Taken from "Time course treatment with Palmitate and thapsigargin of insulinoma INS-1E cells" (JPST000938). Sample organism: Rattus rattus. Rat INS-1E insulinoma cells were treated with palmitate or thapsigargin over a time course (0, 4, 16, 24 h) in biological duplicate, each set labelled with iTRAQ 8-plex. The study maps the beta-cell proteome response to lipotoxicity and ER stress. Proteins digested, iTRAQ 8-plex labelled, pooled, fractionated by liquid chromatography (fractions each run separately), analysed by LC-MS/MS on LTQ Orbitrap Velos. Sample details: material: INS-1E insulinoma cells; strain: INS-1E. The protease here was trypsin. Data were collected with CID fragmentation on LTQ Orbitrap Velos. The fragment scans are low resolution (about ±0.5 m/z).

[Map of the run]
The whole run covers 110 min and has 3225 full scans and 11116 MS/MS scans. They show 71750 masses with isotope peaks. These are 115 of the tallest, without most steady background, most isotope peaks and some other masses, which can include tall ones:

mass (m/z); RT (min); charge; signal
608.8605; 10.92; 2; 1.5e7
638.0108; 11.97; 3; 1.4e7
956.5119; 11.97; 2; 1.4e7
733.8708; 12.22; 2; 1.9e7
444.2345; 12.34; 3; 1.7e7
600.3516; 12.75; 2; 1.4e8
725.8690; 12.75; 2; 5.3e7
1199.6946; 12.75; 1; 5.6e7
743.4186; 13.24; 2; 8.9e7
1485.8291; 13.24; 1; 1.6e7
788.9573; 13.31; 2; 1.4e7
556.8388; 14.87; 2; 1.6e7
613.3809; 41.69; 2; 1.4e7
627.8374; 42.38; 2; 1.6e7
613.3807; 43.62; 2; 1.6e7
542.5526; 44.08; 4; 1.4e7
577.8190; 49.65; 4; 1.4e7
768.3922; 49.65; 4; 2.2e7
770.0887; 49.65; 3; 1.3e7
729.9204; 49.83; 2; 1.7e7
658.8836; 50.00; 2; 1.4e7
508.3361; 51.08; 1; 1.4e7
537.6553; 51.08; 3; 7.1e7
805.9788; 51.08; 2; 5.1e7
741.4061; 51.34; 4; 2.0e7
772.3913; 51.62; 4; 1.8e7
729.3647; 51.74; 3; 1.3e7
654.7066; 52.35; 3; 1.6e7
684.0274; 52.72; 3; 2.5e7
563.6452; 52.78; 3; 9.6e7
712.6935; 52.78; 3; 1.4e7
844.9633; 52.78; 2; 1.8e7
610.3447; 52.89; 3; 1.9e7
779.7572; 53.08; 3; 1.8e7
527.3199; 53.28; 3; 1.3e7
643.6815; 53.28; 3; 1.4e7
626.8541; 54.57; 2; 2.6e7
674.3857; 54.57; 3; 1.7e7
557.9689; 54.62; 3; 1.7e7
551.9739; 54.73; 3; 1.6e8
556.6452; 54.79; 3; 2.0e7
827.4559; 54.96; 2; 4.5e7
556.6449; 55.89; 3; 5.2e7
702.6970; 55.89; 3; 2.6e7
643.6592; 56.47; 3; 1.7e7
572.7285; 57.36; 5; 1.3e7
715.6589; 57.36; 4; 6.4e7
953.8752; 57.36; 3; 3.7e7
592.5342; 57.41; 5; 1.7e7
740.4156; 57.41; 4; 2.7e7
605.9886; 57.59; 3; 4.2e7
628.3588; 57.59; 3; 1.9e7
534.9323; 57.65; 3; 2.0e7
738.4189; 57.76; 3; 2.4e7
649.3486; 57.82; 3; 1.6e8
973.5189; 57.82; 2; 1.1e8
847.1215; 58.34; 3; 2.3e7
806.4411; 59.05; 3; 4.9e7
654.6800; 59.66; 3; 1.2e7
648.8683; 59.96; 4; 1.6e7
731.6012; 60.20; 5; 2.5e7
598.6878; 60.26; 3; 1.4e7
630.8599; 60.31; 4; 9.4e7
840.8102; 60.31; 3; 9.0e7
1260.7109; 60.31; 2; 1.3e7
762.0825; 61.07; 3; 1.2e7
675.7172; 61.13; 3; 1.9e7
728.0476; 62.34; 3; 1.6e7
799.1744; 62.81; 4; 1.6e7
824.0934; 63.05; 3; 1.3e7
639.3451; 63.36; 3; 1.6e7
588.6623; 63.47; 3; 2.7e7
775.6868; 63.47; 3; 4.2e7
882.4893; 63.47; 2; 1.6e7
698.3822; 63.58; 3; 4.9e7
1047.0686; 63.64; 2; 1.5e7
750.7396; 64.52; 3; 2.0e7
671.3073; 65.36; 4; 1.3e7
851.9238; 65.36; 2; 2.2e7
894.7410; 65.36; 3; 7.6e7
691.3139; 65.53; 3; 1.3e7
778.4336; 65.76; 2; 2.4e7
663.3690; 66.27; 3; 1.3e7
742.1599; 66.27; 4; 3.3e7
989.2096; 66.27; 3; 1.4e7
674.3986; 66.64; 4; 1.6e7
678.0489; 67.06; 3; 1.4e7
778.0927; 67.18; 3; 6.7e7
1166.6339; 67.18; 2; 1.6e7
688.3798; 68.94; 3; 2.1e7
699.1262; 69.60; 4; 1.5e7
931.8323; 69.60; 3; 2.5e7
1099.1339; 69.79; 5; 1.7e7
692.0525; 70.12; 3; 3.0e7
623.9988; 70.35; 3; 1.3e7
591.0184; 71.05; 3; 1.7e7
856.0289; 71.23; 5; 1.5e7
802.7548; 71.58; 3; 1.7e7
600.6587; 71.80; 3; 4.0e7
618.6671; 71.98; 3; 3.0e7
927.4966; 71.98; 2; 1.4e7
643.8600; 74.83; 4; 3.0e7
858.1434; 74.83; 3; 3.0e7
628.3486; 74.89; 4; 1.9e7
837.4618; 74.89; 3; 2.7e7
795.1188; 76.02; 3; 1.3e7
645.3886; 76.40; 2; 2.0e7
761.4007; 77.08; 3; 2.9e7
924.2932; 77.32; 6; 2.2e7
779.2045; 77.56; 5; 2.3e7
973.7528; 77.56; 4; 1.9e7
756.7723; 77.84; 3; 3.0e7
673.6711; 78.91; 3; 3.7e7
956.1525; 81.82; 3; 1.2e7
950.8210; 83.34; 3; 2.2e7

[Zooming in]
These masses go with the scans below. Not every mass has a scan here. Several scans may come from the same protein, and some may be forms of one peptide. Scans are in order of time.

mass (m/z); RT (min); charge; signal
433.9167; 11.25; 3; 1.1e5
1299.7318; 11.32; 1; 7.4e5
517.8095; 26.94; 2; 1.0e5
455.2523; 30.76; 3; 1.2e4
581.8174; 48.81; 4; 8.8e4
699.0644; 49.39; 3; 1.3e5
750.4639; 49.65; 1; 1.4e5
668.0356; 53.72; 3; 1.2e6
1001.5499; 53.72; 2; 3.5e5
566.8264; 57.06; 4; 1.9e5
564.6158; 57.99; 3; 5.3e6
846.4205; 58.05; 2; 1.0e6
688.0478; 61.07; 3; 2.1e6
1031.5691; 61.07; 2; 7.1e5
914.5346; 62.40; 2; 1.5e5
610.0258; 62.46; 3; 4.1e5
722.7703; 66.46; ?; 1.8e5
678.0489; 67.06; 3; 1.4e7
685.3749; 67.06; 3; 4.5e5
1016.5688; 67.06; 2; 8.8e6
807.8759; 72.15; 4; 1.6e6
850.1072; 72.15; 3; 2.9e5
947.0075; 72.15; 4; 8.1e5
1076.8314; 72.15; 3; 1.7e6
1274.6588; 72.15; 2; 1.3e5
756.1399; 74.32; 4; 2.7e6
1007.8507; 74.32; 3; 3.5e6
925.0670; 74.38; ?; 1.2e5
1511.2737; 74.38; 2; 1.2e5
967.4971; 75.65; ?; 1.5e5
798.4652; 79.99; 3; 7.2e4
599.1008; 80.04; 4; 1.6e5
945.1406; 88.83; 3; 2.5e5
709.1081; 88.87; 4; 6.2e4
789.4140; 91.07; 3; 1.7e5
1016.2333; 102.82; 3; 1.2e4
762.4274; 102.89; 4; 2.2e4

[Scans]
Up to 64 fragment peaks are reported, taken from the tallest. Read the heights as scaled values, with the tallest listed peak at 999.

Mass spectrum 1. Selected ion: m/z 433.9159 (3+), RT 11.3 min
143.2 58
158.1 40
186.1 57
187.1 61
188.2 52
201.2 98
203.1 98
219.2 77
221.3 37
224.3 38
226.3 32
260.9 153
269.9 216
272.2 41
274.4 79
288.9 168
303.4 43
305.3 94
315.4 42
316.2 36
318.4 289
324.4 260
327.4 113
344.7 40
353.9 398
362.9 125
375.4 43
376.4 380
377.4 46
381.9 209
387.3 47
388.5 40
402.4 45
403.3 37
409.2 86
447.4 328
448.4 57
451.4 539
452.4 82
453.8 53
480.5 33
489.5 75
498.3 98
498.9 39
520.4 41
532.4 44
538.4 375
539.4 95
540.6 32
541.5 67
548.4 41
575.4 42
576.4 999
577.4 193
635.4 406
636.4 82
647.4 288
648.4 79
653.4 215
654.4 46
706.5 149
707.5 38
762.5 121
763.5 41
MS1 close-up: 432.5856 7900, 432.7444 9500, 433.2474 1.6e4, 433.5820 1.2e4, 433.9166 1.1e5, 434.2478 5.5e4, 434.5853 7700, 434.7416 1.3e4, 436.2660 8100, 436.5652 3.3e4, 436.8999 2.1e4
Assigned peaks: 451.4 y1+ +K(+304.21), 538.4 y2+ +S, 269.9 y2++, 653.4 y3+ +D, 327.4 y3++, 362.9 y4++ +A, 376.4 b1+ +(+304.21)-A, 447.4 b2+ +A, 576.4 b3+ +E, 288.9 b3++, 647.4 b4+ +A, 324.4 b4++, 762.5 b5+ +D, 381.9 b5++, 520.4 y2-H2O+, 635.4 y3-H2O+, 706.5 y4-H2O+, 353.9 y4-H2O++, 548.4 a3+, 377.4 b1+ M+1, 448.4 b2+ M+1, 452.4 y1+ M+1, 539.4 y2+ M+1, 577.4 b3+ M+1, 648.4 b4+ M+1, 654.4 y3+ M+1, 763.5 b5+ M+1
Proposed sequence: (+304.21)-AAEADSK(+304.21)
How sure: 99%
Source protein: Metastasis-associated gene family, member 2 (Mta2, B2GV01, Rattus norvegicus)

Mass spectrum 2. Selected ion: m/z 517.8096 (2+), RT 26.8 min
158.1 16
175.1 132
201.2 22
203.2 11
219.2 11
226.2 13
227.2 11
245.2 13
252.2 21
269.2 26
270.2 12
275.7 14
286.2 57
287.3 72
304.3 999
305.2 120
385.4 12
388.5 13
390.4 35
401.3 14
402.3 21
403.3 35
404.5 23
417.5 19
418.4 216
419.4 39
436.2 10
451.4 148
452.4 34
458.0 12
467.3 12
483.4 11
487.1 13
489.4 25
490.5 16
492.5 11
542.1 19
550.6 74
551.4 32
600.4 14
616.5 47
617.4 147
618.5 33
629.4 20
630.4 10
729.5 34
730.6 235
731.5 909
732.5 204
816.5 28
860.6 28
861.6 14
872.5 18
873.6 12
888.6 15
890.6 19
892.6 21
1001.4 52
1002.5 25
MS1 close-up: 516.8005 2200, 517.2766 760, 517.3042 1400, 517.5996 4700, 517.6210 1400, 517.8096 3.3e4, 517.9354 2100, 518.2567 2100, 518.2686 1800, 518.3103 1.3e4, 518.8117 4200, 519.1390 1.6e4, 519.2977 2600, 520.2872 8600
Assigned peaks: no ion series assigned
Proposed sequence: no peptide assigned

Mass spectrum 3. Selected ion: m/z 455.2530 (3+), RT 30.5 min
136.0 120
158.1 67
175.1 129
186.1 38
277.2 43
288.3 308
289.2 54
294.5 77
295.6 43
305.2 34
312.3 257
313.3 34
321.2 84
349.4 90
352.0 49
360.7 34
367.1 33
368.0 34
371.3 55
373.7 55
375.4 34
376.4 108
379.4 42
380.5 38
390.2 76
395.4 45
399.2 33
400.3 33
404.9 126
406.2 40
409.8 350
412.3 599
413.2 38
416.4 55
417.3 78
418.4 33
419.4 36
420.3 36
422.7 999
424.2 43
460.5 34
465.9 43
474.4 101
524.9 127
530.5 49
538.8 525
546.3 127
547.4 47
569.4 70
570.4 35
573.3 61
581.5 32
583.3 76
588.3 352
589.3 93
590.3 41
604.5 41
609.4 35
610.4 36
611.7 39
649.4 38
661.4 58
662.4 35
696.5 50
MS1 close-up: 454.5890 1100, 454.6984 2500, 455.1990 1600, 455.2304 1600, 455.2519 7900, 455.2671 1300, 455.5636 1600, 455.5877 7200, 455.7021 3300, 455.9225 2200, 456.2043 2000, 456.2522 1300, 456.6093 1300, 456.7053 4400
Assigned peaks: 175.1 y1+ +R, 288.3 y2+ +L, 417.3 y3+ +E, 546.3 y4+ +E, 661.4 y5+ +D, 409.8 b4++, 474.4 b5++ +E, 538.8 b6++ +E, 573.3 b2-NH3+, 547.4 y4+ M+1
Proposed sequence: (+304.21)-ERLDEELR
How sure: 99%
Source protein: Presequence translocase associated motor 16 (Pam16, A0A8I5ZMD9, Rattus norvegicus)

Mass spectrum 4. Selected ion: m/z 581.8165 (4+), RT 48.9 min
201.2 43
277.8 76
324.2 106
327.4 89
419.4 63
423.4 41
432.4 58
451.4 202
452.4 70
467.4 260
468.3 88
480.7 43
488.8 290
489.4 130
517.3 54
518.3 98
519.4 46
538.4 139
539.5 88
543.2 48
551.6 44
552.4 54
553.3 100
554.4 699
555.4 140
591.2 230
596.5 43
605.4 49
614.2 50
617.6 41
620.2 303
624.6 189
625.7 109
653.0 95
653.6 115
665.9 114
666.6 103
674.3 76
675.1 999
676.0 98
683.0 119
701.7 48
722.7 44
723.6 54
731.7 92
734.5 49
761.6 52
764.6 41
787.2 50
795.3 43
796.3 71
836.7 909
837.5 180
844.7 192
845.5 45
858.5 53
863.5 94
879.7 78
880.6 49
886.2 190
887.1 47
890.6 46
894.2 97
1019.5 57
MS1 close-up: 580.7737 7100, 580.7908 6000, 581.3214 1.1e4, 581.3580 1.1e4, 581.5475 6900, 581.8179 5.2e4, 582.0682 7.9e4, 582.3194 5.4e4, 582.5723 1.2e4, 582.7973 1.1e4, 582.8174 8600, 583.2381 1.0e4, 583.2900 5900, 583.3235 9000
Assigned peaks: no ion series assigned
Proposed sequence: none found

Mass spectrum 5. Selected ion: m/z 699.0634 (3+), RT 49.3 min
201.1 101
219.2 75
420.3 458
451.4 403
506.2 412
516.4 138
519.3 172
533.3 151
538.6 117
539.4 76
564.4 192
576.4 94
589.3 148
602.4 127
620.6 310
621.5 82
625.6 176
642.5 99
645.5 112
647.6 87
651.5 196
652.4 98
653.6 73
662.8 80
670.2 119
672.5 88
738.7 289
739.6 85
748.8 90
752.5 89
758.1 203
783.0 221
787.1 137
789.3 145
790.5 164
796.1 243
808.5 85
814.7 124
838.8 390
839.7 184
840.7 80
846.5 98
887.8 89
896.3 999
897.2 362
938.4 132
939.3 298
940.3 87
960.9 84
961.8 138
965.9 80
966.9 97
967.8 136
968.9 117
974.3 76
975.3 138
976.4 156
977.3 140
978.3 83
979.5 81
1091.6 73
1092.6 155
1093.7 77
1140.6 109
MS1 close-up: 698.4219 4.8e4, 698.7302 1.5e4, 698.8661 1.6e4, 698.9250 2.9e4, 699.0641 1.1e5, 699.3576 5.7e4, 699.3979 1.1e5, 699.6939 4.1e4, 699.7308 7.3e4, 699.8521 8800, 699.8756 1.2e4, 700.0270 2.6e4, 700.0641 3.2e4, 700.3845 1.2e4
Assigned peaks: 516.4 y4+, 645.5 y5+ +E, 625.6 y8++ +ATK(+304.21), 738.7 y10++ +PE, 789.3 y11++ +T, 838.8 y12++ +V, 420.3 b1+ +(+304.21)-D, 519.3 b2+ +V, 620.6 b3+ +T, 846.5 b5+ +PE, 790.5 b9++, 896.3 b11++ +VI, 602.4 b3-H2O+, 887.8 b11-H2O++, 621.5 b3+ M+1
Proposed sequence: (+304.21)-DVTPEATK(+304.21)EVIER
How sure: 99%
Source protein: Isoform 2 of Gephyrin (Gphn, Q03555-3, Rattus norvegicus) (or a close relative)

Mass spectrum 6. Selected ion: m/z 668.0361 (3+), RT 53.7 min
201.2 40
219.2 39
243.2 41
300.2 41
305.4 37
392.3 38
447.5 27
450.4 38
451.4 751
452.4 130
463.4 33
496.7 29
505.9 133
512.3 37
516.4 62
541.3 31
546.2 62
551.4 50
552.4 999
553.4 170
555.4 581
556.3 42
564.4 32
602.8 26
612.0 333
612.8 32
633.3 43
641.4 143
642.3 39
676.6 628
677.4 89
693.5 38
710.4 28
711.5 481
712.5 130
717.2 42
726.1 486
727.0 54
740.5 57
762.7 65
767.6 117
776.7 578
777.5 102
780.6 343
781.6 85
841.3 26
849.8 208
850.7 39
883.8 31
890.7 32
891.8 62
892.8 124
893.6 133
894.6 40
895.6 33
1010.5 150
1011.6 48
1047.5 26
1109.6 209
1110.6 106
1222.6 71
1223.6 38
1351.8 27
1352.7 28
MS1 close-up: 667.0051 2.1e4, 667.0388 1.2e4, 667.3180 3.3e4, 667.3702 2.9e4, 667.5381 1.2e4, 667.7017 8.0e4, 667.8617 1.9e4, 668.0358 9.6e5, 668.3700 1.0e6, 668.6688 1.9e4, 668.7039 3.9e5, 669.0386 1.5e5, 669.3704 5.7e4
Assigned peaks: 451.4 y1+ +K(+304.21), 552.4 y2+ +T, 780.6 y4+ +EV, 893.6 y5+ +L, 447.5 y5++, 392.3 b1+ +(+304.21)-S, 463.4 b2+ +A, 564.4 b3+ +T, 711.5 b4+ +M(+15.99), 1010.5 b7+ +PSD, 505.9 b7++, 1109.6 b8+ +V, 555.4 b8++, 1222.6 b9+ +L, 612.0 b9++, 1351.8 b10+ +E, 676.6 b10++, 726.1 b11++ +V, 776.7 b12++ +T, 767.6 b12-H2O++, 452.4 y1+ M+1, 553.4 y2+ M+1, 712.5 b4+ M+1, 781.6 y4+ M+1, 894.6 y5+ M+1, 1011.6 b7+ M+1, 1110.6 b8+ M+1, 1223.6 b9+ M+1, 1352.7 b10+ M+1
Proposed sequence: (+304.21)-SATM(+15.99)PSDVLEVTK(+304.21)
How sure: 95%
Other candidates: (+304.21)-SATMP(+15.99)SDVLEVTK(+304.21) - 5%
Positional isomers that this scan does not fully resolve.
Source protein: RNA helicase (Eif4a1, F7F7A6, Rattus norvegicus)

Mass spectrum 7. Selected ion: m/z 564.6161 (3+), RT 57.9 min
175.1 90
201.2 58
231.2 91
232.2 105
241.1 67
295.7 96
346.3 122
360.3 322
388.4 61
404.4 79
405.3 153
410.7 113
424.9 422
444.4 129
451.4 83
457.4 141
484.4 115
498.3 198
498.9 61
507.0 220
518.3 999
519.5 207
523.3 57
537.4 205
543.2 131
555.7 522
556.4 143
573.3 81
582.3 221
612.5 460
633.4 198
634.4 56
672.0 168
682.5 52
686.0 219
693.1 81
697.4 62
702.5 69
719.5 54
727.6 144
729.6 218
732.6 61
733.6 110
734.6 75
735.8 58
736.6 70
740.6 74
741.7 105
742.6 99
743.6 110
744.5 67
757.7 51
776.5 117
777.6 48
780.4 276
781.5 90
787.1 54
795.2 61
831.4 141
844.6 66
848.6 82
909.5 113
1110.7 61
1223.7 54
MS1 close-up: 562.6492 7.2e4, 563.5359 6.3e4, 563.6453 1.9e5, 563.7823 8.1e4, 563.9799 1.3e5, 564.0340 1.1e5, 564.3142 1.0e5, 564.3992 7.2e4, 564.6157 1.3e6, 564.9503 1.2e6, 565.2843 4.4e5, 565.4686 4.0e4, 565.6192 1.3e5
Assigned peaks: 175.1 y1+ +R, 582.3 y4+ +LFM(+15.99), 697.4 y5+ +D, 844.6 y6+ +F, 231.2 b1++ +(+304.21)-R, 295.7 b2++ +E, 719.5 b3+ +E, 360.3 b3++, 848.6 b4+ +E, 424.9 b4++, 498.3 b5++ +F, 1110.7 b6+ +D, 555.7 b6++, 1223.7 b7+ +L, 612.5 b7++, 686.0 b8++ +F, 573.3 b2-NH3+, 702.5 b3-NH3+, 831.4 b4-NH3+
Proposed sequence: (+304.21)-REEEFDLFM(+15.99)R
How sure: 99%
Source protein: SWI/SNF-related matrix-associated actin-dependent regulator of chromatin a2 (Smarca2, Q6DUH4, Rattus norvegicus)

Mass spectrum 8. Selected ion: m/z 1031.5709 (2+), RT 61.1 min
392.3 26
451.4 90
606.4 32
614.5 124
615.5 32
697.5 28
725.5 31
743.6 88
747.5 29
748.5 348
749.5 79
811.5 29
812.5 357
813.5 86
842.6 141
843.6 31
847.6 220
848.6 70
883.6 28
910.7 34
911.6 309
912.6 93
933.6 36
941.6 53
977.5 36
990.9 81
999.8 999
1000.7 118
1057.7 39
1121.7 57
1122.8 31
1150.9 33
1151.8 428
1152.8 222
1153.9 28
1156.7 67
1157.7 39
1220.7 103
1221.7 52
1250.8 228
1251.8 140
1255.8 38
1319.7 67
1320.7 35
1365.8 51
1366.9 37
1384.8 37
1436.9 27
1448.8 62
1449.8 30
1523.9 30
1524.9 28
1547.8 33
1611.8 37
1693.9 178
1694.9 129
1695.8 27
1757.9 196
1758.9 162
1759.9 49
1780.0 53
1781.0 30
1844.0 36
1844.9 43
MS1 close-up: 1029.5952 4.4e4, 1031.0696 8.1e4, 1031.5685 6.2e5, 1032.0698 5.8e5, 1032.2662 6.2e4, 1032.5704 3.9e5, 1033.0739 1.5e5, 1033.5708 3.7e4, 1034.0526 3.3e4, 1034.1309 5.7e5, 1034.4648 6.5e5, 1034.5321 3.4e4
Assigned peaks: 451.4 y1+ +K(+304.21), 614.5 y2+ +Y, 743.6 y3+ +E, 842.6 y4+ +V, 941.6 y5+ +V, 1151.8 y7+ +PL, 1250.8 y8+ +V, 1365.8 y9+ +D, 1436.9 y10+ +A, 1523.9 y11+ +S, 392.3 b1+ +(+304.21)-S, 697.5 b4+ +M(+15.99)SA, 812.5 b5+ +D, 911.6 b6+ +V, 1121.7 b8+ +PL, 1220.7 b9+ +V, 1319.7 b10+ +V, 1448.8 b11+ +E, 1611.8 b12+ +Y, 725.5 y3-H2O+, 615.5 y2+ M+1, 813.5 b5+ M+1, 843.6 y4+ M+1, 912.6 b6+ M+1, 1122.8 b8+ M+1, 1152.8 y7+ M+1, 1221.7 b9+ M+1, 1251.8 y8+ M+1, 1320.7 b10+ M+1, 1366.9 y9+ M+1, 1449.8 b11+ M+1, 1524.9 y11+ M+1
Proposed sequence: (+304.21)-SM(+15.99)SADVPLVVEYK(+304.21)
How sure: 99%
Source protein: Proliferating cell nuclear antigen (Pcna, P04961, Rattus norvegicus)

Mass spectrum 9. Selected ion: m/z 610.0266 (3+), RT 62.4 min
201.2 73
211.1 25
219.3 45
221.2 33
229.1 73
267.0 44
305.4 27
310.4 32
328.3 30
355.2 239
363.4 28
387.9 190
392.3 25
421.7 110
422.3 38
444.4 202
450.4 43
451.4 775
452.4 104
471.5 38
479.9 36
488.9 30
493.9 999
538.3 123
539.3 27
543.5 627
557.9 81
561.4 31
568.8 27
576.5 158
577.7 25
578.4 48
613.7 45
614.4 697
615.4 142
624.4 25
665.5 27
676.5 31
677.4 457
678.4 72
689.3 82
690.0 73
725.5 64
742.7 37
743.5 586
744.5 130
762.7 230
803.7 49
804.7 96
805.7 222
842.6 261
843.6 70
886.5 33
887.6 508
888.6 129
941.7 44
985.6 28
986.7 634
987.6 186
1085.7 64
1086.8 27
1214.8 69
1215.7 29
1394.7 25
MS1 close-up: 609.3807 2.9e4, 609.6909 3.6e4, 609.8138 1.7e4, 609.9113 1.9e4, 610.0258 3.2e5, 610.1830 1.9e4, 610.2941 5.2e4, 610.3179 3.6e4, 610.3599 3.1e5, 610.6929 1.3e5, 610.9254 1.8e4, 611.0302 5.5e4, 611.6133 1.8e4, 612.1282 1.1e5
Compared with scan 8, the neutral mass is about 234.07 Da lighter. Shared peaks include scan 8's b1+, y1+, y2+, y3+, y4+ and y5+. Moved by the same mass: that scan's b5+ to 578.4 (b3+ here), b6+ to 677.4 (b4+ here), b8+ to 887.6 (b6+ here), b9+ to 986.7 (b7+ here), b10+ to 1085.7 (b8+ here).
Assigned peaks: 451.4 y1+ +K(+304.21), 614.4 y2+ +Y, 743.5 y3+ +E, 842.6 y4+ +V, 421.7 y4++, 941.7 y5+ +V, 471.5 y5++, 576.5 y7++ +PL, 392.3 b1+ +(+304.21)-S, 578.4 b3+ +AD, 677.4 b4+ +V, 387.9 b5++ +P, 887.6 b6+ +L, 444.4 b6++, 986.7 b7+ +V, 493.9 b7++, 1085.7 b8+ +V, 543.5 b8++, 1214.8 b9+ +E, 689.3 b10++ +Y, 725.5 y3-H2O+, 452.4 y1+ M+1, 615.4 y2+ M+1, 678.4 b4+ M+1, 744.5 y3+ M+1, 843.6 y4+ M+1, 888.6 b6+ M+1, 987.6 b7+ M+1, 1086.8 b8+ M+1, 1215.7 b9+ M+1
Proposed sequence: (+304.21)-SADVPLVVEYK(+304.21)
How sure: 99%
Source protein: Proliferating cell nuclear antigen (Pcna, P04961, Rattus norvegicus)

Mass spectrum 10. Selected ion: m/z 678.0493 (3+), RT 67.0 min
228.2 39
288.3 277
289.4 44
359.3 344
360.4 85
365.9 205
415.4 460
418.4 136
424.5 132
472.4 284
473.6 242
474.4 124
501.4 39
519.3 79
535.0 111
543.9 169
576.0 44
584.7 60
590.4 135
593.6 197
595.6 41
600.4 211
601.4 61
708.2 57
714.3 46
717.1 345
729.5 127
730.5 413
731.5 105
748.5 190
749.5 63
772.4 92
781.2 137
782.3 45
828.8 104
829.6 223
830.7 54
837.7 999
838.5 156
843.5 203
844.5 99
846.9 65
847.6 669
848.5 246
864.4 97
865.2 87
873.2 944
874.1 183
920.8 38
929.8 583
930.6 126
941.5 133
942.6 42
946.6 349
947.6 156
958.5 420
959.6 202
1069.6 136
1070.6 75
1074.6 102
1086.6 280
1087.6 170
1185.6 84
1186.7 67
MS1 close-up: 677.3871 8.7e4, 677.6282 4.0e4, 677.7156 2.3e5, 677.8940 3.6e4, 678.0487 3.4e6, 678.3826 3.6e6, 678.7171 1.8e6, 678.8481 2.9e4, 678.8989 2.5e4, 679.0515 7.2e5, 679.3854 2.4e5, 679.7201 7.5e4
Assigned peaks: 288.3 y2+ +LR, 359.3 y3+ +A, 472.4 y4+ +L, 600.4 y5+ +Q, 729.5 y6+ +E, 843.5 y7+ +N, 958.5 y8+ +D, 1086.6 y9+ +Q, 543.9 y9++, 1185.6 y10+ +V, 593.6 y10++, 418.4 b1+ +(+304.21)-L, 519.3 b2+ +T, 590.4 b3+ +A, 748.5 b5+ +AS, 847.6 b6+ +V, 424.5 b6++, 946.6 b7+ +V, 1074.6 b8+ +Q, 595.6 b9++ +D, 717.1 b11++ +NE, 781.2 b12++ +Q, 837.7 b13++ +L, 873.2 b14++ +A, 929.8 b15++ +L, 941.5 y8-NH3+, 1069.6 y9-NH3+, 535.0 y9-H2O++, 501.4 b2-H2O+, 730.5 b5-H2O+, 829.6 b6-H2O+, 920.8 b15-H2O++, 360.4 y3+ M+1, 601.4 y5+ M+1, 731.5 b5-H2O+ M+1, 749.5 b5+ M+1, 830.7 b6-H2O+ M+1, 844.5 y7+ M+1, 848.5 b6+ M+1, 942.6 y8-NH3+ M+1, 947.6 b7+ M+1, 959.6 y8+ M+1, 1070.6 y9-NH3+ M+1, 1087.6 y9+ M+1, 1186.7 y10+ M+1
Proposed sequence: (+304.21)-LTAASVVQDNEQLALR
How sure: 99%
Source protein: von Willebrand factor A domain containing 5B2 (Vwa5b2, D4A7U5, Rattus norvegicus)

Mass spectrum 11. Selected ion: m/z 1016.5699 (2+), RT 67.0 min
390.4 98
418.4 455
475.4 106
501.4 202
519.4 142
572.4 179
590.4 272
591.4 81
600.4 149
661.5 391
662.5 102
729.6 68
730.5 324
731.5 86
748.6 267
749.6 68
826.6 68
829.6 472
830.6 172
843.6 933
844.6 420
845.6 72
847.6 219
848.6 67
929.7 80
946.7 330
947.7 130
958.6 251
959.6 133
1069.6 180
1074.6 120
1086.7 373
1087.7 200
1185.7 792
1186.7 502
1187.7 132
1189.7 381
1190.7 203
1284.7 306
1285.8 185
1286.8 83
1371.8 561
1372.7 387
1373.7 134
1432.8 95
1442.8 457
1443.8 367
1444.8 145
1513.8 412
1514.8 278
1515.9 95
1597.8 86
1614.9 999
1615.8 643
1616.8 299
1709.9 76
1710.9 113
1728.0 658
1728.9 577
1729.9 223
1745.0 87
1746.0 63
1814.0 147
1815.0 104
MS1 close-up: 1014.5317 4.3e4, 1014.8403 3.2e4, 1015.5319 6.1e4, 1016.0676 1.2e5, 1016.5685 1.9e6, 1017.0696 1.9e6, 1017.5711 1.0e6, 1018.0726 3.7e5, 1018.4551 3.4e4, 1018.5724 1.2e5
Same neutral mass as scan 10, at another charge and at about the same time. Recurring here: scan 10's b7+, b8+, y5+, y6+, y7+, y8+, y9+ and y10+.
Assigned peaks: 600.4 y5+, 729.6 y6+ +E, 843.6 y7+ +N, 958.6 y8+ +D, 1086.7 y9+ +Q, 1185.7 y10+ +V, 1284.7 y11+ +V, 1371.8 y12+ +S, 1442.8 y13+ +A, 1513.8 y14+ +A, 1614.9 y15+ +T, 418.4 b1+ +(+304.21)-L, 519.4 b2+ +T, 590.4 b3+ +A, 661.5 b4+ +A, 748.6 b5+ +S, 847.6 b6+ +V, 946.7 b7+ +V, 1074.6 b8+ +Q, 1189.7 b9+ +D, 1432.8 b11+ +NE, 1745.0 b14+ +QLA, 826.6 y7-NH3+, 1069.6 y9-NH3+, 1597.8 y15-NH3+, 501.4 b2-H2O+, 572.4 b3-H2O+, 730.5 b5-H2O+, 829.6 b6-H2O+, 929.7 b7-NH3+, 1728.0 b14-NH3+, 390.4 a1+, 591.4 b3+ M+1, 662.5 b4+ M+1, 731.5 b5-H2O+ M+1, 749.6 b5+ M+1, 830.6 b6-H2O+ M+1, 844.6 y7+ M+1, 848.6 b6+ M+1, 947.7 b7+ M+1, 959.6 y8+ M+1, 1087.7 y9+ M+1, 1186.7 y10+ M+1, 1190.7 b9+ M+1, 1372.7 y12+ M+1, 1443.8 y13+ M+1, 1514.8 y14+ M+1, 1615.8 y15+ M+1, 1728.9 b14-NH3+ M+1, 1746.0 b14+ M+1
Proposed sequence: (+304.21)-LTAASVVQDNEQLALR
How sure: 99%
Source protein: von Willebrand factor A domain containing 5B2 (Vwa5b2, D4A7U5, Rattus norvegicus)

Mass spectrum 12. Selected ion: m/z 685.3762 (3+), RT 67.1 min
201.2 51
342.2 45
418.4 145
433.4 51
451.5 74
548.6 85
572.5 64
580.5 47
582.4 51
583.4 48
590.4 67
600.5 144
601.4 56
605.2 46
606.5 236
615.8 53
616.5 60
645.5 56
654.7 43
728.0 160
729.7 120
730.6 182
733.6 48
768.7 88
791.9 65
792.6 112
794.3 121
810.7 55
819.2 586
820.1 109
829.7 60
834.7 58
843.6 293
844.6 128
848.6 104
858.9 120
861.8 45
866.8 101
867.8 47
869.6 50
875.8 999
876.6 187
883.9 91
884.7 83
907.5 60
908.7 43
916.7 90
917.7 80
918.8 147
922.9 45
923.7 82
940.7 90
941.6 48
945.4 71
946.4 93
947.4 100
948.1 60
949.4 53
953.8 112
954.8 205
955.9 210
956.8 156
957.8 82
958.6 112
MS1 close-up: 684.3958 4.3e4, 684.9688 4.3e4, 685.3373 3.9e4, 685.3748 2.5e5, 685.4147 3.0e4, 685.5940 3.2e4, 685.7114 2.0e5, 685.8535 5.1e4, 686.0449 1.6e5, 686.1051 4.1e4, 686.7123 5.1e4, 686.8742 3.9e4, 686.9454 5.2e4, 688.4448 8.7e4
Assigned peaks: no ion series assigned
Proposed sequence: unidentified

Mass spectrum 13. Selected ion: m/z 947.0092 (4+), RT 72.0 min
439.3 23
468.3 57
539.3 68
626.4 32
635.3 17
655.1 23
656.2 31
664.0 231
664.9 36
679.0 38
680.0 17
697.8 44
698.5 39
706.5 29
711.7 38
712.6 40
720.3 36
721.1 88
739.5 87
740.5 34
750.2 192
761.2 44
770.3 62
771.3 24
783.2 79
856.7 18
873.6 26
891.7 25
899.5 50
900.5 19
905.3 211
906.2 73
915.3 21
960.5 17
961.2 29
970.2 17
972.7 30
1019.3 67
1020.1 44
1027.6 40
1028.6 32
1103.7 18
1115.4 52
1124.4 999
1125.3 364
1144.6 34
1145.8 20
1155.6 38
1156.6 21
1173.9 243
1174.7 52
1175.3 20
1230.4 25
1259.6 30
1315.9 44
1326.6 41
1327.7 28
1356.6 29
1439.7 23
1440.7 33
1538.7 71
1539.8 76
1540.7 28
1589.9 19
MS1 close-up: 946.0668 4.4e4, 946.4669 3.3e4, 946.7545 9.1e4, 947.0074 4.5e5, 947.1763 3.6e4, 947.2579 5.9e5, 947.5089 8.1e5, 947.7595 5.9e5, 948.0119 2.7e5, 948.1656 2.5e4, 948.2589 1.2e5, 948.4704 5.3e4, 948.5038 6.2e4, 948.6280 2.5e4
Assigned peaks: 972.7 y5+, 1144.6 y7+ +GD, 1259.6 y8+ +D, 905.3 y13++, 1019.3 y15++ +VE, 1124.4 y17++ +PI, 750.2 y17+++, 1173.9 y18++ +V, 1230.4 y19++ +I, 1315.9 y21++ +NG, 468.3 b1+ +(+304.21)-Y, 539.3 b2+ +A, 626.4 b3+ +S, 739.5 b4+ +I, 899.5 b5+ +C(+57.02), 1027.6 b6+ +Q, 1155.6 b7+ +Q, 1326.6 b9+ +NG, 664.0 b9++, 1439.7 b10+ +I, 1538.7 b11+ +V, 740.5 b4+ M+1, 900.5 b5+ M+1, 1156.6 b7+ M+1, 1327.7 b9+ M+1, 1539.8 b11+ M+1
Proposed sequence: (+304.21)-YASIC(+57.02)QQNGIVPIVEPEILPDGDHDLK(+304.21)R
How sure: 99%
Source protein: Fructose-bisphosphate aldolase A (Aldoa, P05065, Rattus norvegicus) (or a close relative)

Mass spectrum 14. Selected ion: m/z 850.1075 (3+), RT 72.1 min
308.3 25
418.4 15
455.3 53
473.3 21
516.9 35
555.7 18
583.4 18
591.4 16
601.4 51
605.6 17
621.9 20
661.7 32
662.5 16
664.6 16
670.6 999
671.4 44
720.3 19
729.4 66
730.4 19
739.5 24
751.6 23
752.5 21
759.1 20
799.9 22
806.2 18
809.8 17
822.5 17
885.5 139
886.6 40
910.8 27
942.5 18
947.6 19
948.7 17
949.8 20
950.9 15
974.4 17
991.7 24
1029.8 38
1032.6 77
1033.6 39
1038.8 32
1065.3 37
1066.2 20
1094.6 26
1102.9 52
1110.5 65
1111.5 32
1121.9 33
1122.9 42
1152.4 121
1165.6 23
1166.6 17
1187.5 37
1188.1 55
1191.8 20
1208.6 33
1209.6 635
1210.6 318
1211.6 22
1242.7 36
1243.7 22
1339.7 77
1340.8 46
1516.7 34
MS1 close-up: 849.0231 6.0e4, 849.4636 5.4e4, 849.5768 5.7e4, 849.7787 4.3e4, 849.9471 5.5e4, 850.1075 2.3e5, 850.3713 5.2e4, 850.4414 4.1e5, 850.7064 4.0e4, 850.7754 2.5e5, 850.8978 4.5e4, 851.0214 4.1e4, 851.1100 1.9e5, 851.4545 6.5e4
Assigned peaks: 473.3 y4+, 601.4 y5+ +Q, 729.4 y6+ +Q, 885.5 y8+ +GV, 1032.6 y9+ +F, 516.9 y9++, 1242.7 y11+ +PI, 1339.7 y12+ +P, 670.6 y12++, 1110.5 b6+, 1209.6 b7+ +V, 1516.7 b10+ +PPI, 759.1 b10++, 1152.4 b17++, 1187.5 b18++ +A, 455.3 y4-H2O+, 730.4 y6+ M+1, 886.6 y8+ M+1, 1033.6 y9+ M+1, 1111.5 b6+ M+1, 1210.6 b7+ M+1, 1243.7 y11+ M+1, 1340.8 y12+ M+1
Proposed sequence: (+304.21)-SQQW(+31.99)EDVPPIFGVQQQVAR
How sure: 85%
Other candidates: something unlisted - 15%
Source protein: Teneurin transmembrane protein 3 (Tenm3, A0ABK0M886, Rattus norvegicus)

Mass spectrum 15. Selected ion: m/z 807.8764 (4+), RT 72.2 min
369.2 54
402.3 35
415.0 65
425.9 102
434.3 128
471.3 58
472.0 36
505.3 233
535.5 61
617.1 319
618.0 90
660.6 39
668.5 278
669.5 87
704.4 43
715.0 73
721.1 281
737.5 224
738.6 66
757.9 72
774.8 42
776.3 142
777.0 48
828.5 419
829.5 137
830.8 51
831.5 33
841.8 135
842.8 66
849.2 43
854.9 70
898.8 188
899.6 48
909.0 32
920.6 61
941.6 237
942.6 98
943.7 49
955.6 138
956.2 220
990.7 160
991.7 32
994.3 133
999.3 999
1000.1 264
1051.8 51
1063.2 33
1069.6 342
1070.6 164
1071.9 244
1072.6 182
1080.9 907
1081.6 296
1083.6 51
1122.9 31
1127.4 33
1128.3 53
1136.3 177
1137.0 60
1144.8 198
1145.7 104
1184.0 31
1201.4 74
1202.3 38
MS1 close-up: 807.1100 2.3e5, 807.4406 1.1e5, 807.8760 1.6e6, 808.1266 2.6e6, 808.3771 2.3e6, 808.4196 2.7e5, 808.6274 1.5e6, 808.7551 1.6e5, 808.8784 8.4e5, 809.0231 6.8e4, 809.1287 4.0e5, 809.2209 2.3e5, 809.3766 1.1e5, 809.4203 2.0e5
Assigned peaks: 704.4 y6+, 920.6 y8+ +SE, 1083.6 y9+ +Y, 841.8 y14++, 898.8 y15++ +N, 955.6 y16++ +N, 999.3 y17++ +S, 1080.9 y18++ +Y, 1144.8 y19++ +Q, 1201.4 y20++ +L, 434.3 b1+ +(+304.21)-E, 505.3 b2+ +A, 668.5 b3+ +Y, 828.5 b4+ +C(+57.02), 941.6 b5+ +L, 1069.6 b6+ +Q, 617.1 b7++ +Y, 721.1 y12++ or y18+++, 669.5 b3+ M+1, 829.5 b4+ M+1, 942.6 b5+ M+1, 1070.6 b6+ M+1
Proposed sequence: (+304.21)-EAYC(+57.02)LQYSNNLQEDIYSETSGHFR
How sure: 99%
Source protein: Annexin A10 (Anxa10, A0ABK0L9T9, Rattus norvegicus)

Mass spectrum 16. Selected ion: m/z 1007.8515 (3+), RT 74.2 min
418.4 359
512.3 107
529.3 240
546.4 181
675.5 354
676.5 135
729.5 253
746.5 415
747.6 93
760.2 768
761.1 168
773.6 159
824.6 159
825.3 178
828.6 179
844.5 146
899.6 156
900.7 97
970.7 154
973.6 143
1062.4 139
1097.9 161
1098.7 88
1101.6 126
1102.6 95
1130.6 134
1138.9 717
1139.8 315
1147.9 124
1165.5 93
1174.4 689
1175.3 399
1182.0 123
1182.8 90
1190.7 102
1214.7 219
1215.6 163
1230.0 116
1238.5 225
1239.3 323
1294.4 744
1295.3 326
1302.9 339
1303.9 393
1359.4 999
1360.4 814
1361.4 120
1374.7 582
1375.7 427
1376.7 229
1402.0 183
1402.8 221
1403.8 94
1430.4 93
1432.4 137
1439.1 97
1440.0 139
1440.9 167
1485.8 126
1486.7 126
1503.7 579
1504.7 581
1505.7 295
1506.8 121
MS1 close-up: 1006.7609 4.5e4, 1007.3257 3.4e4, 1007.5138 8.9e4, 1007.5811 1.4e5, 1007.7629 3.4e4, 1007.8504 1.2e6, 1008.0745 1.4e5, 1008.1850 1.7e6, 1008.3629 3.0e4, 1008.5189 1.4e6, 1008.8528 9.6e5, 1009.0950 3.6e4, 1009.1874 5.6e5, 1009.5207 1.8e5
Assigned peaks: 529.3 y4+, 729.5 y6+ +SI, 828.6 y7+ +V, 899.6 y8+ +A, 970.7 y9+ +A, 1130.6 y10+ +C(+57.02), 1374.7 y12+ +PF, 1503.7 y13+ +E, 1138.9 y20++, 1174.4 y21++ +A, 1302.9 y23++ +QE, 418.4 b1+ +(+304.21)-L, 546.4 b2+ +Q, 675.5 b3+ +E, 746.5 b4+ +A, 760.2 b11++, 824.6 b12++ +E, 1062.4 b16++, 1097.9 b17++ +A, 1190.7 b19++ +VS, 512.3 y4-NH3+, 1485.8 y13-H2O+, 1486.7 y13-NH3+, 676.5 b3+ M+1, 747.6 b4+ M+1, 1375.7 y12+ M+1, 1504.7 y13+ M+1
Proposed sequence: (+304.21)-LQEAPGSFRLDEPFC(+57.02)AAVSIPQER
How sure: 99%
Source protein: von Willebrand factor A domain containing 5B2 (Vwa5b2, D4A7U5, Rattus norvegicus)

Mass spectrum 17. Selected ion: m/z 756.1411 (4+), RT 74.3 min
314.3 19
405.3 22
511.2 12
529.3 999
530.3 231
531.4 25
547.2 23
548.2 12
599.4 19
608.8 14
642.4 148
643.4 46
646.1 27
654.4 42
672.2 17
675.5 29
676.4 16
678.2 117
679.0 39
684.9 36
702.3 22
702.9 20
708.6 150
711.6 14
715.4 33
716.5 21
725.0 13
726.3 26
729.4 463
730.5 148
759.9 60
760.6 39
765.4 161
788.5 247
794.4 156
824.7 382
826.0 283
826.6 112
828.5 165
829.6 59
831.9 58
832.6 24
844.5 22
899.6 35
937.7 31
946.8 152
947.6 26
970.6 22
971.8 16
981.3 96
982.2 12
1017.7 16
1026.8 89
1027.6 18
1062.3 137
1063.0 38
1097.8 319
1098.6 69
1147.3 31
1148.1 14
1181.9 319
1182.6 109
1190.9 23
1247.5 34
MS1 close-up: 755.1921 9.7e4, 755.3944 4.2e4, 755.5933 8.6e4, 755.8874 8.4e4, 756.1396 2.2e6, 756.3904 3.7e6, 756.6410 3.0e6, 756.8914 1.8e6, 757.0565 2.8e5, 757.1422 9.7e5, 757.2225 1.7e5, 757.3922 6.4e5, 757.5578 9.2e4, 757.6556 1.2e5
Same neutral mass as scan 16, in a different charge state and at about the same time. Shared peaks include that scan's b12++, b16++, b17++, b19++, y4+, y6+, y7+ and y8+.
Assigned peaks: 529.3 y4+, 642.4 y5+ +I, 729.4 y6+ +S, 828.5 y7+ +V, 899.6 y8+ +A, 675.5 b3+ +(+304.21)-LQE, 646.1 b9++, 824.7 b12++ +LDE, 946.8 b14++ +PF, 1026.8 b15++ +C(+57.02), 1062.3 b16++ +A, 1097.8 b17++ +A, 1147.3 b18++ +V, 1190.9 b19++ +S, 1247.5 b20++ +I, 1181.9 b19-H2O++, 530.3 y4+ M+1, 643.4 y5+ M+1, 676.4 b3+ M+1, 730.5 y6+ M+1, 829.6 y7+ M+1
Proposed sequence: (+304.21)-LQEAPGSFRLDEPFC(+57.02)AAVSIPQER
How sure: 99%
Source protein: von Willebrand factor A domain containing 5B2 (Vwa5b2, D4A7U5, Rattus norvegicus)

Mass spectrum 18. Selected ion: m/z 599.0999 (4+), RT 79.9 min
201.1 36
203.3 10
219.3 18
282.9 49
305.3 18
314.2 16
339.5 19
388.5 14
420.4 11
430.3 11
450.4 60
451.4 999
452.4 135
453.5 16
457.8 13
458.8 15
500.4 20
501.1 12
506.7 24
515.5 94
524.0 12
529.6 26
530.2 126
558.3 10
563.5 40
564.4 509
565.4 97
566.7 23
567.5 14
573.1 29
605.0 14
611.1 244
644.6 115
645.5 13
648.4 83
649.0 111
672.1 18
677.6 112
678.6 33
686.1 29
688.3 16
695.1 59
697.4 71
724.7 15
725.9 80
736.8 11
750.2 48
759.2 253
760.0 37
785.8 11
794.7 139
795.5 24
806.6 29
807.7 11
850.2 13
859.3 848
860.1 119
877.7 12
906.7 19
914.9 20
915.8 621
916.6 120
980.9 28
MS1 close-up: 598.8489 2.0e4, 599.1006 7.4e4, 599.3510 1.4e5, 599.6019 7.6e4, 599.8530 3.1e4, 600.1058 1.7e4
Assigned peaks: 451.4 y1+ +K(+304.21), 564.4 y2+ +L, 282.9 y2++, 677.6 y3+ +L, 806.6 y4+ +E, 644.6 b8++, 695.1 b9++ +T, 759.2 b10++ +Q, 794.7 b11++ +A, 859.3 b12++ +E, 915.8 b13++ +L, 686.1 b9-H2O++, 750.2 b10-H2O++, 515.5 b6++ or b2-H2O+, 452.4 y1+ M+1, 565.4 y2+ M+1, 678.6 y3+ M+1, 807.7 y4+ M+1
Proposed sequence: (+304.21)-DINRLLEETQAELLK(+304.21)
How sure: 99%
Source protein: SRC kinase signaling inhibitor 1 (Srcin1, Q9QXY2, Rattus norvegicus)

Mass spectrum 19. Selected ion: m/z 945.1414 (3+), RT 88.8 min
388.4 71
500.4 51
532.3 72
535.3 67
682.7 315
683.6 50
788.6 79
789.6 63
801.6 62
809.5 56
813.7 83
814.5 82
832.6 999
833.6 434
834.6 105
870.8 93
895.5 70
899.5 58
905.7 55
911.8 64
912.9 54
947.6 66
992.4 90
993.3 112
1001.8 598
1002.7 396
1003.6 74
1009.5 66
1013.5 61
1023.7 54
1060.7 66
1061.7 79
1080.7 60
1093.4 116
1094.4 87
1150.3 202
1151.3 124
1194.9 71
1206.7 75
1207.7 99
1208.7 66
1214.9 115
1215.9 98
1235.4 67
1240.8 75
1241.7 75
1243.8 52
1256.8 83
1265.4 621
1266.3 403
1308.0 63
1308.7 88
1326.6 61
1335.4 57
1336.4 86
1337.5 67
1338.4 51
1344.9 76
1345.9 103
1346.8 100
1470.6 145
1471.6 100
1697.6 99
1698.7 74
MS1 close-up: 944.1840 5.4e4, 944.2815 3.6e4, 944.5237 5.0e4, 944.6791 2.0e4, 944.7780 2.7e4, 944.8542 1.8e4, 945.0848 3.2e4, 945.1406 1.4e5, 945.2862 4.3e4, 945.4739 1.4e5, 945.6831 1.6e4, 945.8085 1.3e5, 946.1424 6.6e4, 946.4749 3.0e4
Assigned peaks: 832.6 y8+, 1060.7 y10+ +ID, 1207.7 y11+ +F, 682.7 y12++ +R, 1214.9 y21++, 535.3 b2+ +(+304.21)-TE, 809.5 b4+ +NC(+57.02), 1009.5 b6+ +LS, 1256.8 b8+ +SC(+57.02), 1470.6 b10+ +VD, 813.7 b11++ +R, 1001.8 b14++ +FID, 1194.9 b18++, 1345.9 y12-H2O+, 993.3 b14-NH3++, 992.4 b6-NH3+ or b14-H2O++, 1093.4 y19++ or b16-H2O++, 1150.3 y20++ or b17-H2O++, 833.6 y8+ M+1, 1208.7 y11+ M+1, 1346.8 y12-H2O+ M+1, 1471.6 b10+ M+1
Proposed sequence: (+304.21)-TENC(+57.02)LSSC(+57.02)VDRFIDTTLAITGR
How sure: 99%
Source protein: Mitochondrial import inner membrane translocase subunit Tim8 B (Timm8b, P62078, Rattus norvegicus)

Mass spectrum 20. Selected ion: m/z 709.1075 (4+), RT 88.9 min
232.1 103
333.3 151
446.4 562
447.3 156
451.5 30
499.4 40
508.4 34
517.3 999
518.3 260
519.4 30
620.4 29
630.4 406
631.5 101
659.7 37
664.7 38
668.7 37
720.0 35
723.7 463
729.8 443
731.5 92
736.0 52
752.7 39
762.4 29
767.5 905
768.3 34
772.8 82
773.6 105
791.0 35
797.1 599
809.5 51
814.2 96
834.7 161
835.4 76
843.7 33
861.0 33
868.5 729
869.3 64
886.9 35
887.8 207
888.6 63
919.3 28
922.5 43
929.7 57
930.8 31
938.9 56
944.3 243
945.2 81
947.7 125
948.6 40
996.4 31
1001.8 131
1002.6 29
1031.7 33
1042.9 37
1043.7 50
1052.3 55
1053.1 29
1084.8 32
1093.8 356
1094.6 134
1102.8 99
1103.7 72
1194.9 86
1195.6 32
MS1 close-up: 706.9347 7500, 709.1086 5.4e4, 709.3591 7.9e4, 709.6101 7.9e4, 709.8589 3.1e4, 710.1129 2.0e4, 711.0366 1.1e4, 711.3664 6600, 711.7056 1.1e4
The same neutral mass as scan 19, in a different charge state and at about the same time. The peaks in common include that scan's b4+, b11++, b14++ and b18++.
Assigned peaks: 232.1 y2+ +GR, 333.3 y3+ +T, 446.4 y4+ +I, 517.3 y5+ +A, 630.4 y6+ +L, 731.5 y7+ +T, 767.5 y20+++, 809.5 b4+, 922.5 b5+ +L, 814.2 b11++, 887.8 b12++ +F, 944.3 b13++ +I, 1001.8 b14++ +D, 1102.8 b16++ +TT, 1194.9 b18++ +LA, 499.4 y5-H2O+, 947.7 y9+ or y17-H2O++, 447.3 y4+ M+1, 518.3 y5+ M+1, 631.5 y6+ M+1
Proposed sequence: (+304.21)-TENC(+57.02)LSSC(+57.02)VDRFIDTTLAITGR
How sure: 99%
Source protein: Mitochondrial import inner membrane translocase subunit Tim8 B (Timm8b, P62078, Rattus norvegicus)

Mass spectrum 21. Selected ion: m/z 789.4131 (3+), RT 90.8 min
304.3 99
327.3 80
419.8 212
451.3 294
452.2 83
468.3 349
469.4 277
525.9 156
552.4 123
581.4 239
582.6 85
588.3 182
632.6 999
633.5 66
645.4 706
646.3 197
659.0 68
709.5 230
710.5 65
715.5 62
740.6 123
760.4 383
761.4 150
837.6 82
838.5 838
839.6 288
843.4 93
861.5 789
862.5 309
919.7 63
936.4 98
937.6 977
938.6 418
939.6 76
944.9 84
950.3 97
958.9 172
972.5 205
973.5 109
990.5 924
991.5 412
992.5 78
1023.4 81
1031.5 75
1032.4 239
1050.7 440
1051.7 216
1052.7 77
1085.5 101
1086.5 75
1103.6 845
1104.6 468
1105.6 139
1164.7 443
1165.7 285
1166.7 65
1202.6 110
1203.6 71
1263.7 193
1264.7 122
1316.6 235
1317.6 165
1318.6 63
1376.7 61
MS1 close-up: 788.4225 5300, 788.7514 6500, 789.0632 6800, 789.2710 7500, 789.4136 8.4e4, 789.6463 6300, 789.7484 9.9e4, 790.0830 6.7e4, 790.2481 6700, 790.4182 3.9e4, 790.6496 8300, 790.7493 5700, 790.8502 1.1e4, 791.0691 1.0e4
Assigned peaks: 990.5 y8+, 861.5 y16++, 936.4 b6+, 1376.7 b11+, 972.5 y8-H2O+, 645.4 b3+ or b10++, 973.5 y8-H2O+ M+1, 991.5 y8+ M+1
Proposed sequence: (+304.21)-DPQPPPPAQGSPPHRDRGR
How sure: 65%
Other candidates: something unlisted - 35%
Source protein: Zinc finger protein 579 (Zfp579, B1WBW3, Rattus norvegicus), if the peptide is right

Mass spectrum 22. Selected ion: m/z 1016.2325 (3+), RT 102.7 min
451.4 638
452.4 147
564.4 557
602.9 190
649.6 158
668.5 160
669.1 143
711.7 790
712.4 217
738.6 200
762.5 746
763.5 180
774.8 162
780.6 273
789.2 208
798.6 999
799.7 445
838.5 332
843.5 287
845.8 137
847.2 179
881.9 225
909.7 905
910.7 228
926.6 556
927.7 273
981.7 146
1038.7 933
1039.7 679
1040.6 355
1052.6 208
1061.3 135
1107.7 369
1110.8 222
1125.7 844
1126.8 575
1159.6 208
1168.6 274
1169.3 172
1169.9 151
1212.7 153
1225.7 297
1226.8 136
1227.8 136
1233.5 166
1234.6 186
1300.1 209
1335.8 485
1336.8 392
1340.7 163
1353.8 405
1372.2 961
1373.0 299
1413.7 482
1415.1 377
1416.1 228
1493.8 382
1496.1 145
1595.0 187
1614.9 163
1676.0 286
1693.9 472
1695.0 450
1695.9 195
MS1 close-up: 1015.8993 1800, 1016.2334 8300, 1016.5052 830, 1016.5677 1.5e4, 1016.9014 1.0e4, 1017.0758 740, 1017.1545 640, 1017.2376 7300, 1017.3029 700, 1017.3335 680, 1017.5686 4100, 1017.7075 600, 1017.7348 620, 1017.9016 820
Assigned peaks: 451.4 y1+ +K(+304.21), 564.4 y2+ +L, 711.7 y3+ +F, 798.6 y4+ +S, 926.6 y5+ +Q, 1039.7 y6+ +L, 1110.8 y7+ +A, 1225.7 y8+ +D, 1353.8 y9+ +Q, 649.6 b4+, 762.5 b5+ +L, 909.7 b6+ +F, 1038.7 b7+ +E, 1335.8 b10+ +SPL, 1493.8 b12+ +SA, 1595.0 b13+ +T, 1693.9 b14+ +V, 1168.6 b20++, 780.6 y4-H2O+, 1107.7 b8-H2O+, 738.6 b12-H2O++, 789.2 b13-H2O++, 1676.0 b14-H2O+, 838.5 b14-H2O++, 1159.6 b20-H2O++, 452.4 y1+ M+1, 763.5 b5+ M+1, 799.7 y4+ M+1, 910.7 b6+ M+1, 927.7 y5+ M+1, 1040.6 y6+ M+1, 1226.8 y8+ M+1, 1336.8 b10+ M+1, 1695.0 b14+ M+1
Proposed sequence: (+304.21)-TATALFESPLSATVQDALQSFLK(+304.21)
How sure: 99%
Source protein: Regulator of microtubule dynamics protein 3 (Rmdn3, Q66H15, Rattus norvegicus)

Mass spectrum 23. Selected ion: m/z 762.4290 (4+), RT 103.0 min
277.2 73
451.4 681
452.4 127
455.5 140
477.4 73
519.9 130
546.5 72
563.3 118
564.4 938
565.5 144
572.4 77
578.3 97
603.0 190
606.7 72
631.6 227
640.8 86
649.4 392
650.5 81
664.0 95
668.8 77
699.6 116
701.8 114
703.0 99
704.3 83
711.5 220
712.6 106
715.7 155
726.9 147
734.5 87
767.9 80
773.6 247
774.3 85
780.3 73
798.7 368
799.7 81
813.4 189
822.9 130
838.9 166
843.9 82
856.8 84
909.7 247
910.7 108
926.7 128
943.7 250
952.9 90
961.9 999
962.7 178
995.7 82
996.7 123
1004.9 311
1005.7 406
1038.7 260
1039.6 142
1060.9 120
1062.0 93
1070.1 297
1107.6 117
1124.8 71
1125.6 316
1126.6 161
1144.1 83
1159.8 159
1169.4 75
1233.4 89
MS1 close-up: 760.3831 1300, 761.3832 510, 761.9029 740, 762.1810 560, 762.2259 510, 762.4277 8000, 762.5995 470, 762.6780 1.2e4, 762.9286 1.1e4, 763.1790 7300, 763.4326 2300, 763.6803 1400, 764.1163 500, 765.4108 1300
Same neutral mass as scan 22, at another charge and at about the same time. Shared peaks include scan 22's b4+, b6+, b7+, y1+, y2+, y3+, y4+ and y5+.
Assigned peaks: 451.4 y1+ +K(+304.21), 564.4 y2+ +L, 711.5 y3+ +F, 798.7 y4+ +S, 926.7 y5+ +Q, 813.4 y12++, 856.8 y13++ +S, 961.9 y15++ +PL, 477.4 b2+ +(+304.21)-TA, 578.3 b3+ +T, 649.4 b4+ +A, 909.7 b6+ +LF, 1038.7 b7+ +E, 1125.6 b8+ +S, 546.5 y2-H2O+, 1107.6 b8-H2O+, 703.0 b11-H2O++, 995.7 b17-H2O++, 1159.8 b20-H2O++, 1233.4 b21-H2O++, 734.5 a5+, 1004.9 b17++ or y16++, 452.4 y1+ M+1, 565.5 y2+ M+1, 650.5 b4+ M+1, 712.6 y3+ M+1, 799.7 y4+ M+1, 910.7 b6+ M+1, 1126.6 b8+ M+1
Proposed sequence: (+304.21)-TATALFESPLSATVQDALQSFLK(+304.21)
How sure: 99%
Source protein: Regulator of microtubule dynamics protein 3 (Rmdn3, Q66H15, Rattus norvegicus)

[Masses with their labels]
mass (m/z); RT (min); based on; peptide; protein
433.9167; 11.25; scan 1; (+304.21)-AAEADSK(+304.21); Mta2
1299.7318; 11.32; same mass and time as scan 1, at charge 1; (+304.21)-AAEADSK(+304.21); Mta2
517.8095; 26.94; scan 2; no label; -
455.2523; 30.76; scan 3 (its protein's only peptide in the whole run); (+304.21)-ERLDEELR; Pam16 (rests on one peptide)
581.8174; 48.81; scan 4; no label; -
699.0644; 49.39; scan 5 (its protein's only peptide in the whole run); (+304.21)-DVTPEATK(+304.21)EVIER; Gphn (or a close relative) (rests on one peptide)
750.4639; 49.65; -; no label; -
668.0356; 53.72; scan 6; (+304.21)-SATM(+15.99)PSDVLEVTK(+304.21) (site uncertain); Eif4a1
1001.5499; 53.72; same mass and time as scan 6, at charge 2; (+304.21)-SATM(+15.99)PSDVLEVTK(+304.21) (site uncertain); Eif4a1
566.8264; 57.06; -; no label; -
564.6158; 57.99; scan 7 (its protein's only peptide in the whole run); (+304.21)-REEEFDLFM(+15.99)R; Smarca2 (rests on one peptide)
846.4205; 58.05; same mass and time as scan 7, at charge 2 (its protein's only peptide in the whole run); (+304.21)-REEEFDLFM(+15.99)R; Smarca2 (rests on one peptide)
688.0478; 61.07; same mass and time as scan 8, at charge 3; (+304.21)-SM(+15.99)SADVPLVVEYK(+304.21); Pcna
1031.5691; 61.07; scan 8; (+304.21)-SM(+15.99)SADVPLVVEYK(+304.21); Pcna
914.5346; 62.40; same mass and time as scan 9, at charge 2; (+304.21)-SADVPLVVEYK(+304.21); Pcna
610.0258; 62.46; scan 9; (+304.21)-SADVPLVVEYK(+304.21); Pcna
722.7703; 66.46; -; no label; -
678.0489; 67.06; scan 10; (+304.21)-LTAASVVQDNEQLALR; Vwa5b2
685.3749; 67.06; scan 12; no label; -
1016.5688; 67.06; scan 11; (+304.21)-LTAASVVQDNEQLALR; Vwa5b2
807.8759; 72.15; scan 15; (+304.21)-EAYC(+57.02)LQYSNNLQEDIYSETSGHFR; Anxa10
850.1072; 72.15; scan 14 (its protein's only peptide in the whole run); (+304.21)-SQQW(+31.99)EDVPPIFGVQQQVAR; Tenm3 (rests on one peptide)
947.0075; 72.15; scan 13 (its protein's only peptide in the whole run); (+304.21)-YASIC(+57.02)QQNGIVPIVEPEILPDGDHDLK(+304.21)R; Aldoa (or a close relative) (rests on one peptide)
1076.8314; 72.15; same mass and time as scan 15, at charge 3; (+304.21)-EAYC(+57.02)LQYSNNLQEDIYSETSGHFR; Anxa10
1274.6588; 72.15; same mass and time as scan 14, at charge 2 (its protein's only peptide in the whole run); (+304.21)-SQQW(+31.99)EDVPPIFGVQQQVAR; Tenm3 (rests on one peptide)
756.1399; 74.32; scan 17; (+304.21)-LQEAPGSFRLDEPFC(+57.02)AAVSIPQER; Vwa5b2
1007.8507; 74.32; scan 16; (+304.21)-LQEAPGSFRLDEPFC(+57.02)AAVSIPQER; Vwa5b2
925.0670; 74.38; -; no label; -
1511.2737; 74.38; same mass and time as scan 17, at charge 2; (+304.21)-LQEAPGSFRLDEPFC(+57.02)AAVSIPQER; Vwa5b2
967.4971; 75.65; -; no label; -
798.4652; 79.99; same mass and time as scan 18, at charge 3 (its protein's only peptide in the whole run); (+304.21)-DINRLLEETQAELLK(+304.21); Srcin1 (rests on one peptide)
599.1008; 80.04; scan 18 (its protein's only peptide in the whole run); (+304.21)-DINRLLEETQAELLK(+304.21); Srcin1 (rests on one peptide)
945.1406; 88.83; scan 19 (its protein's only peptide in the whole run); (+304.21)-TENC(+57.02)LSSC(+57.02)VDRFIDTTLAITGR; Timm8b (rests on one peptide)
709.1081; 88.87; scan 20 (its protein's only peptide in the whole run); (+304.21)-TENC(+57.02)LSSC(+57.02)VDRFIDTTLAITGR; Timm8b (rests on one peptide)
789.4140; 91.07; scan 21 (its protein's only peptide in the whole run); (+304.21)-DPQPPPPAQGSPPHRDRGR (uncertain); Zfp579, if the peptide is right (rests on one peptide)
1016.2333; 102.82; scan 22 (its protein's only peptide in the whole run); (+304.21)-TATALFESPLSATVQDALQSFLK(+304.21); Rmdn3 (rests on one peptide)
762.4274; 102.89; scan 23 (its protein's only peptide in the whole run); (+304.21)-TATALFESPLSATVQDALQSFLK(+304.21); Rmdn3 (rests on one peptide)

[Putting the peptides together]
- Scans 8 and 9: 2 peptides of Proliferating cell nuclear antigen (Pcna, P04961, Rattus norvegicus). These scans cover residues 228-240 of its 261 residues.
- Scans 10, 11, 16 and 17: 2 peptides of von Willebrand factor A domain containing 5B2 (Vwa5b2, D4A7U5, Rattus norvegicus). These scans cover residues 892-907 and 1069-1092 of its 1248 residues.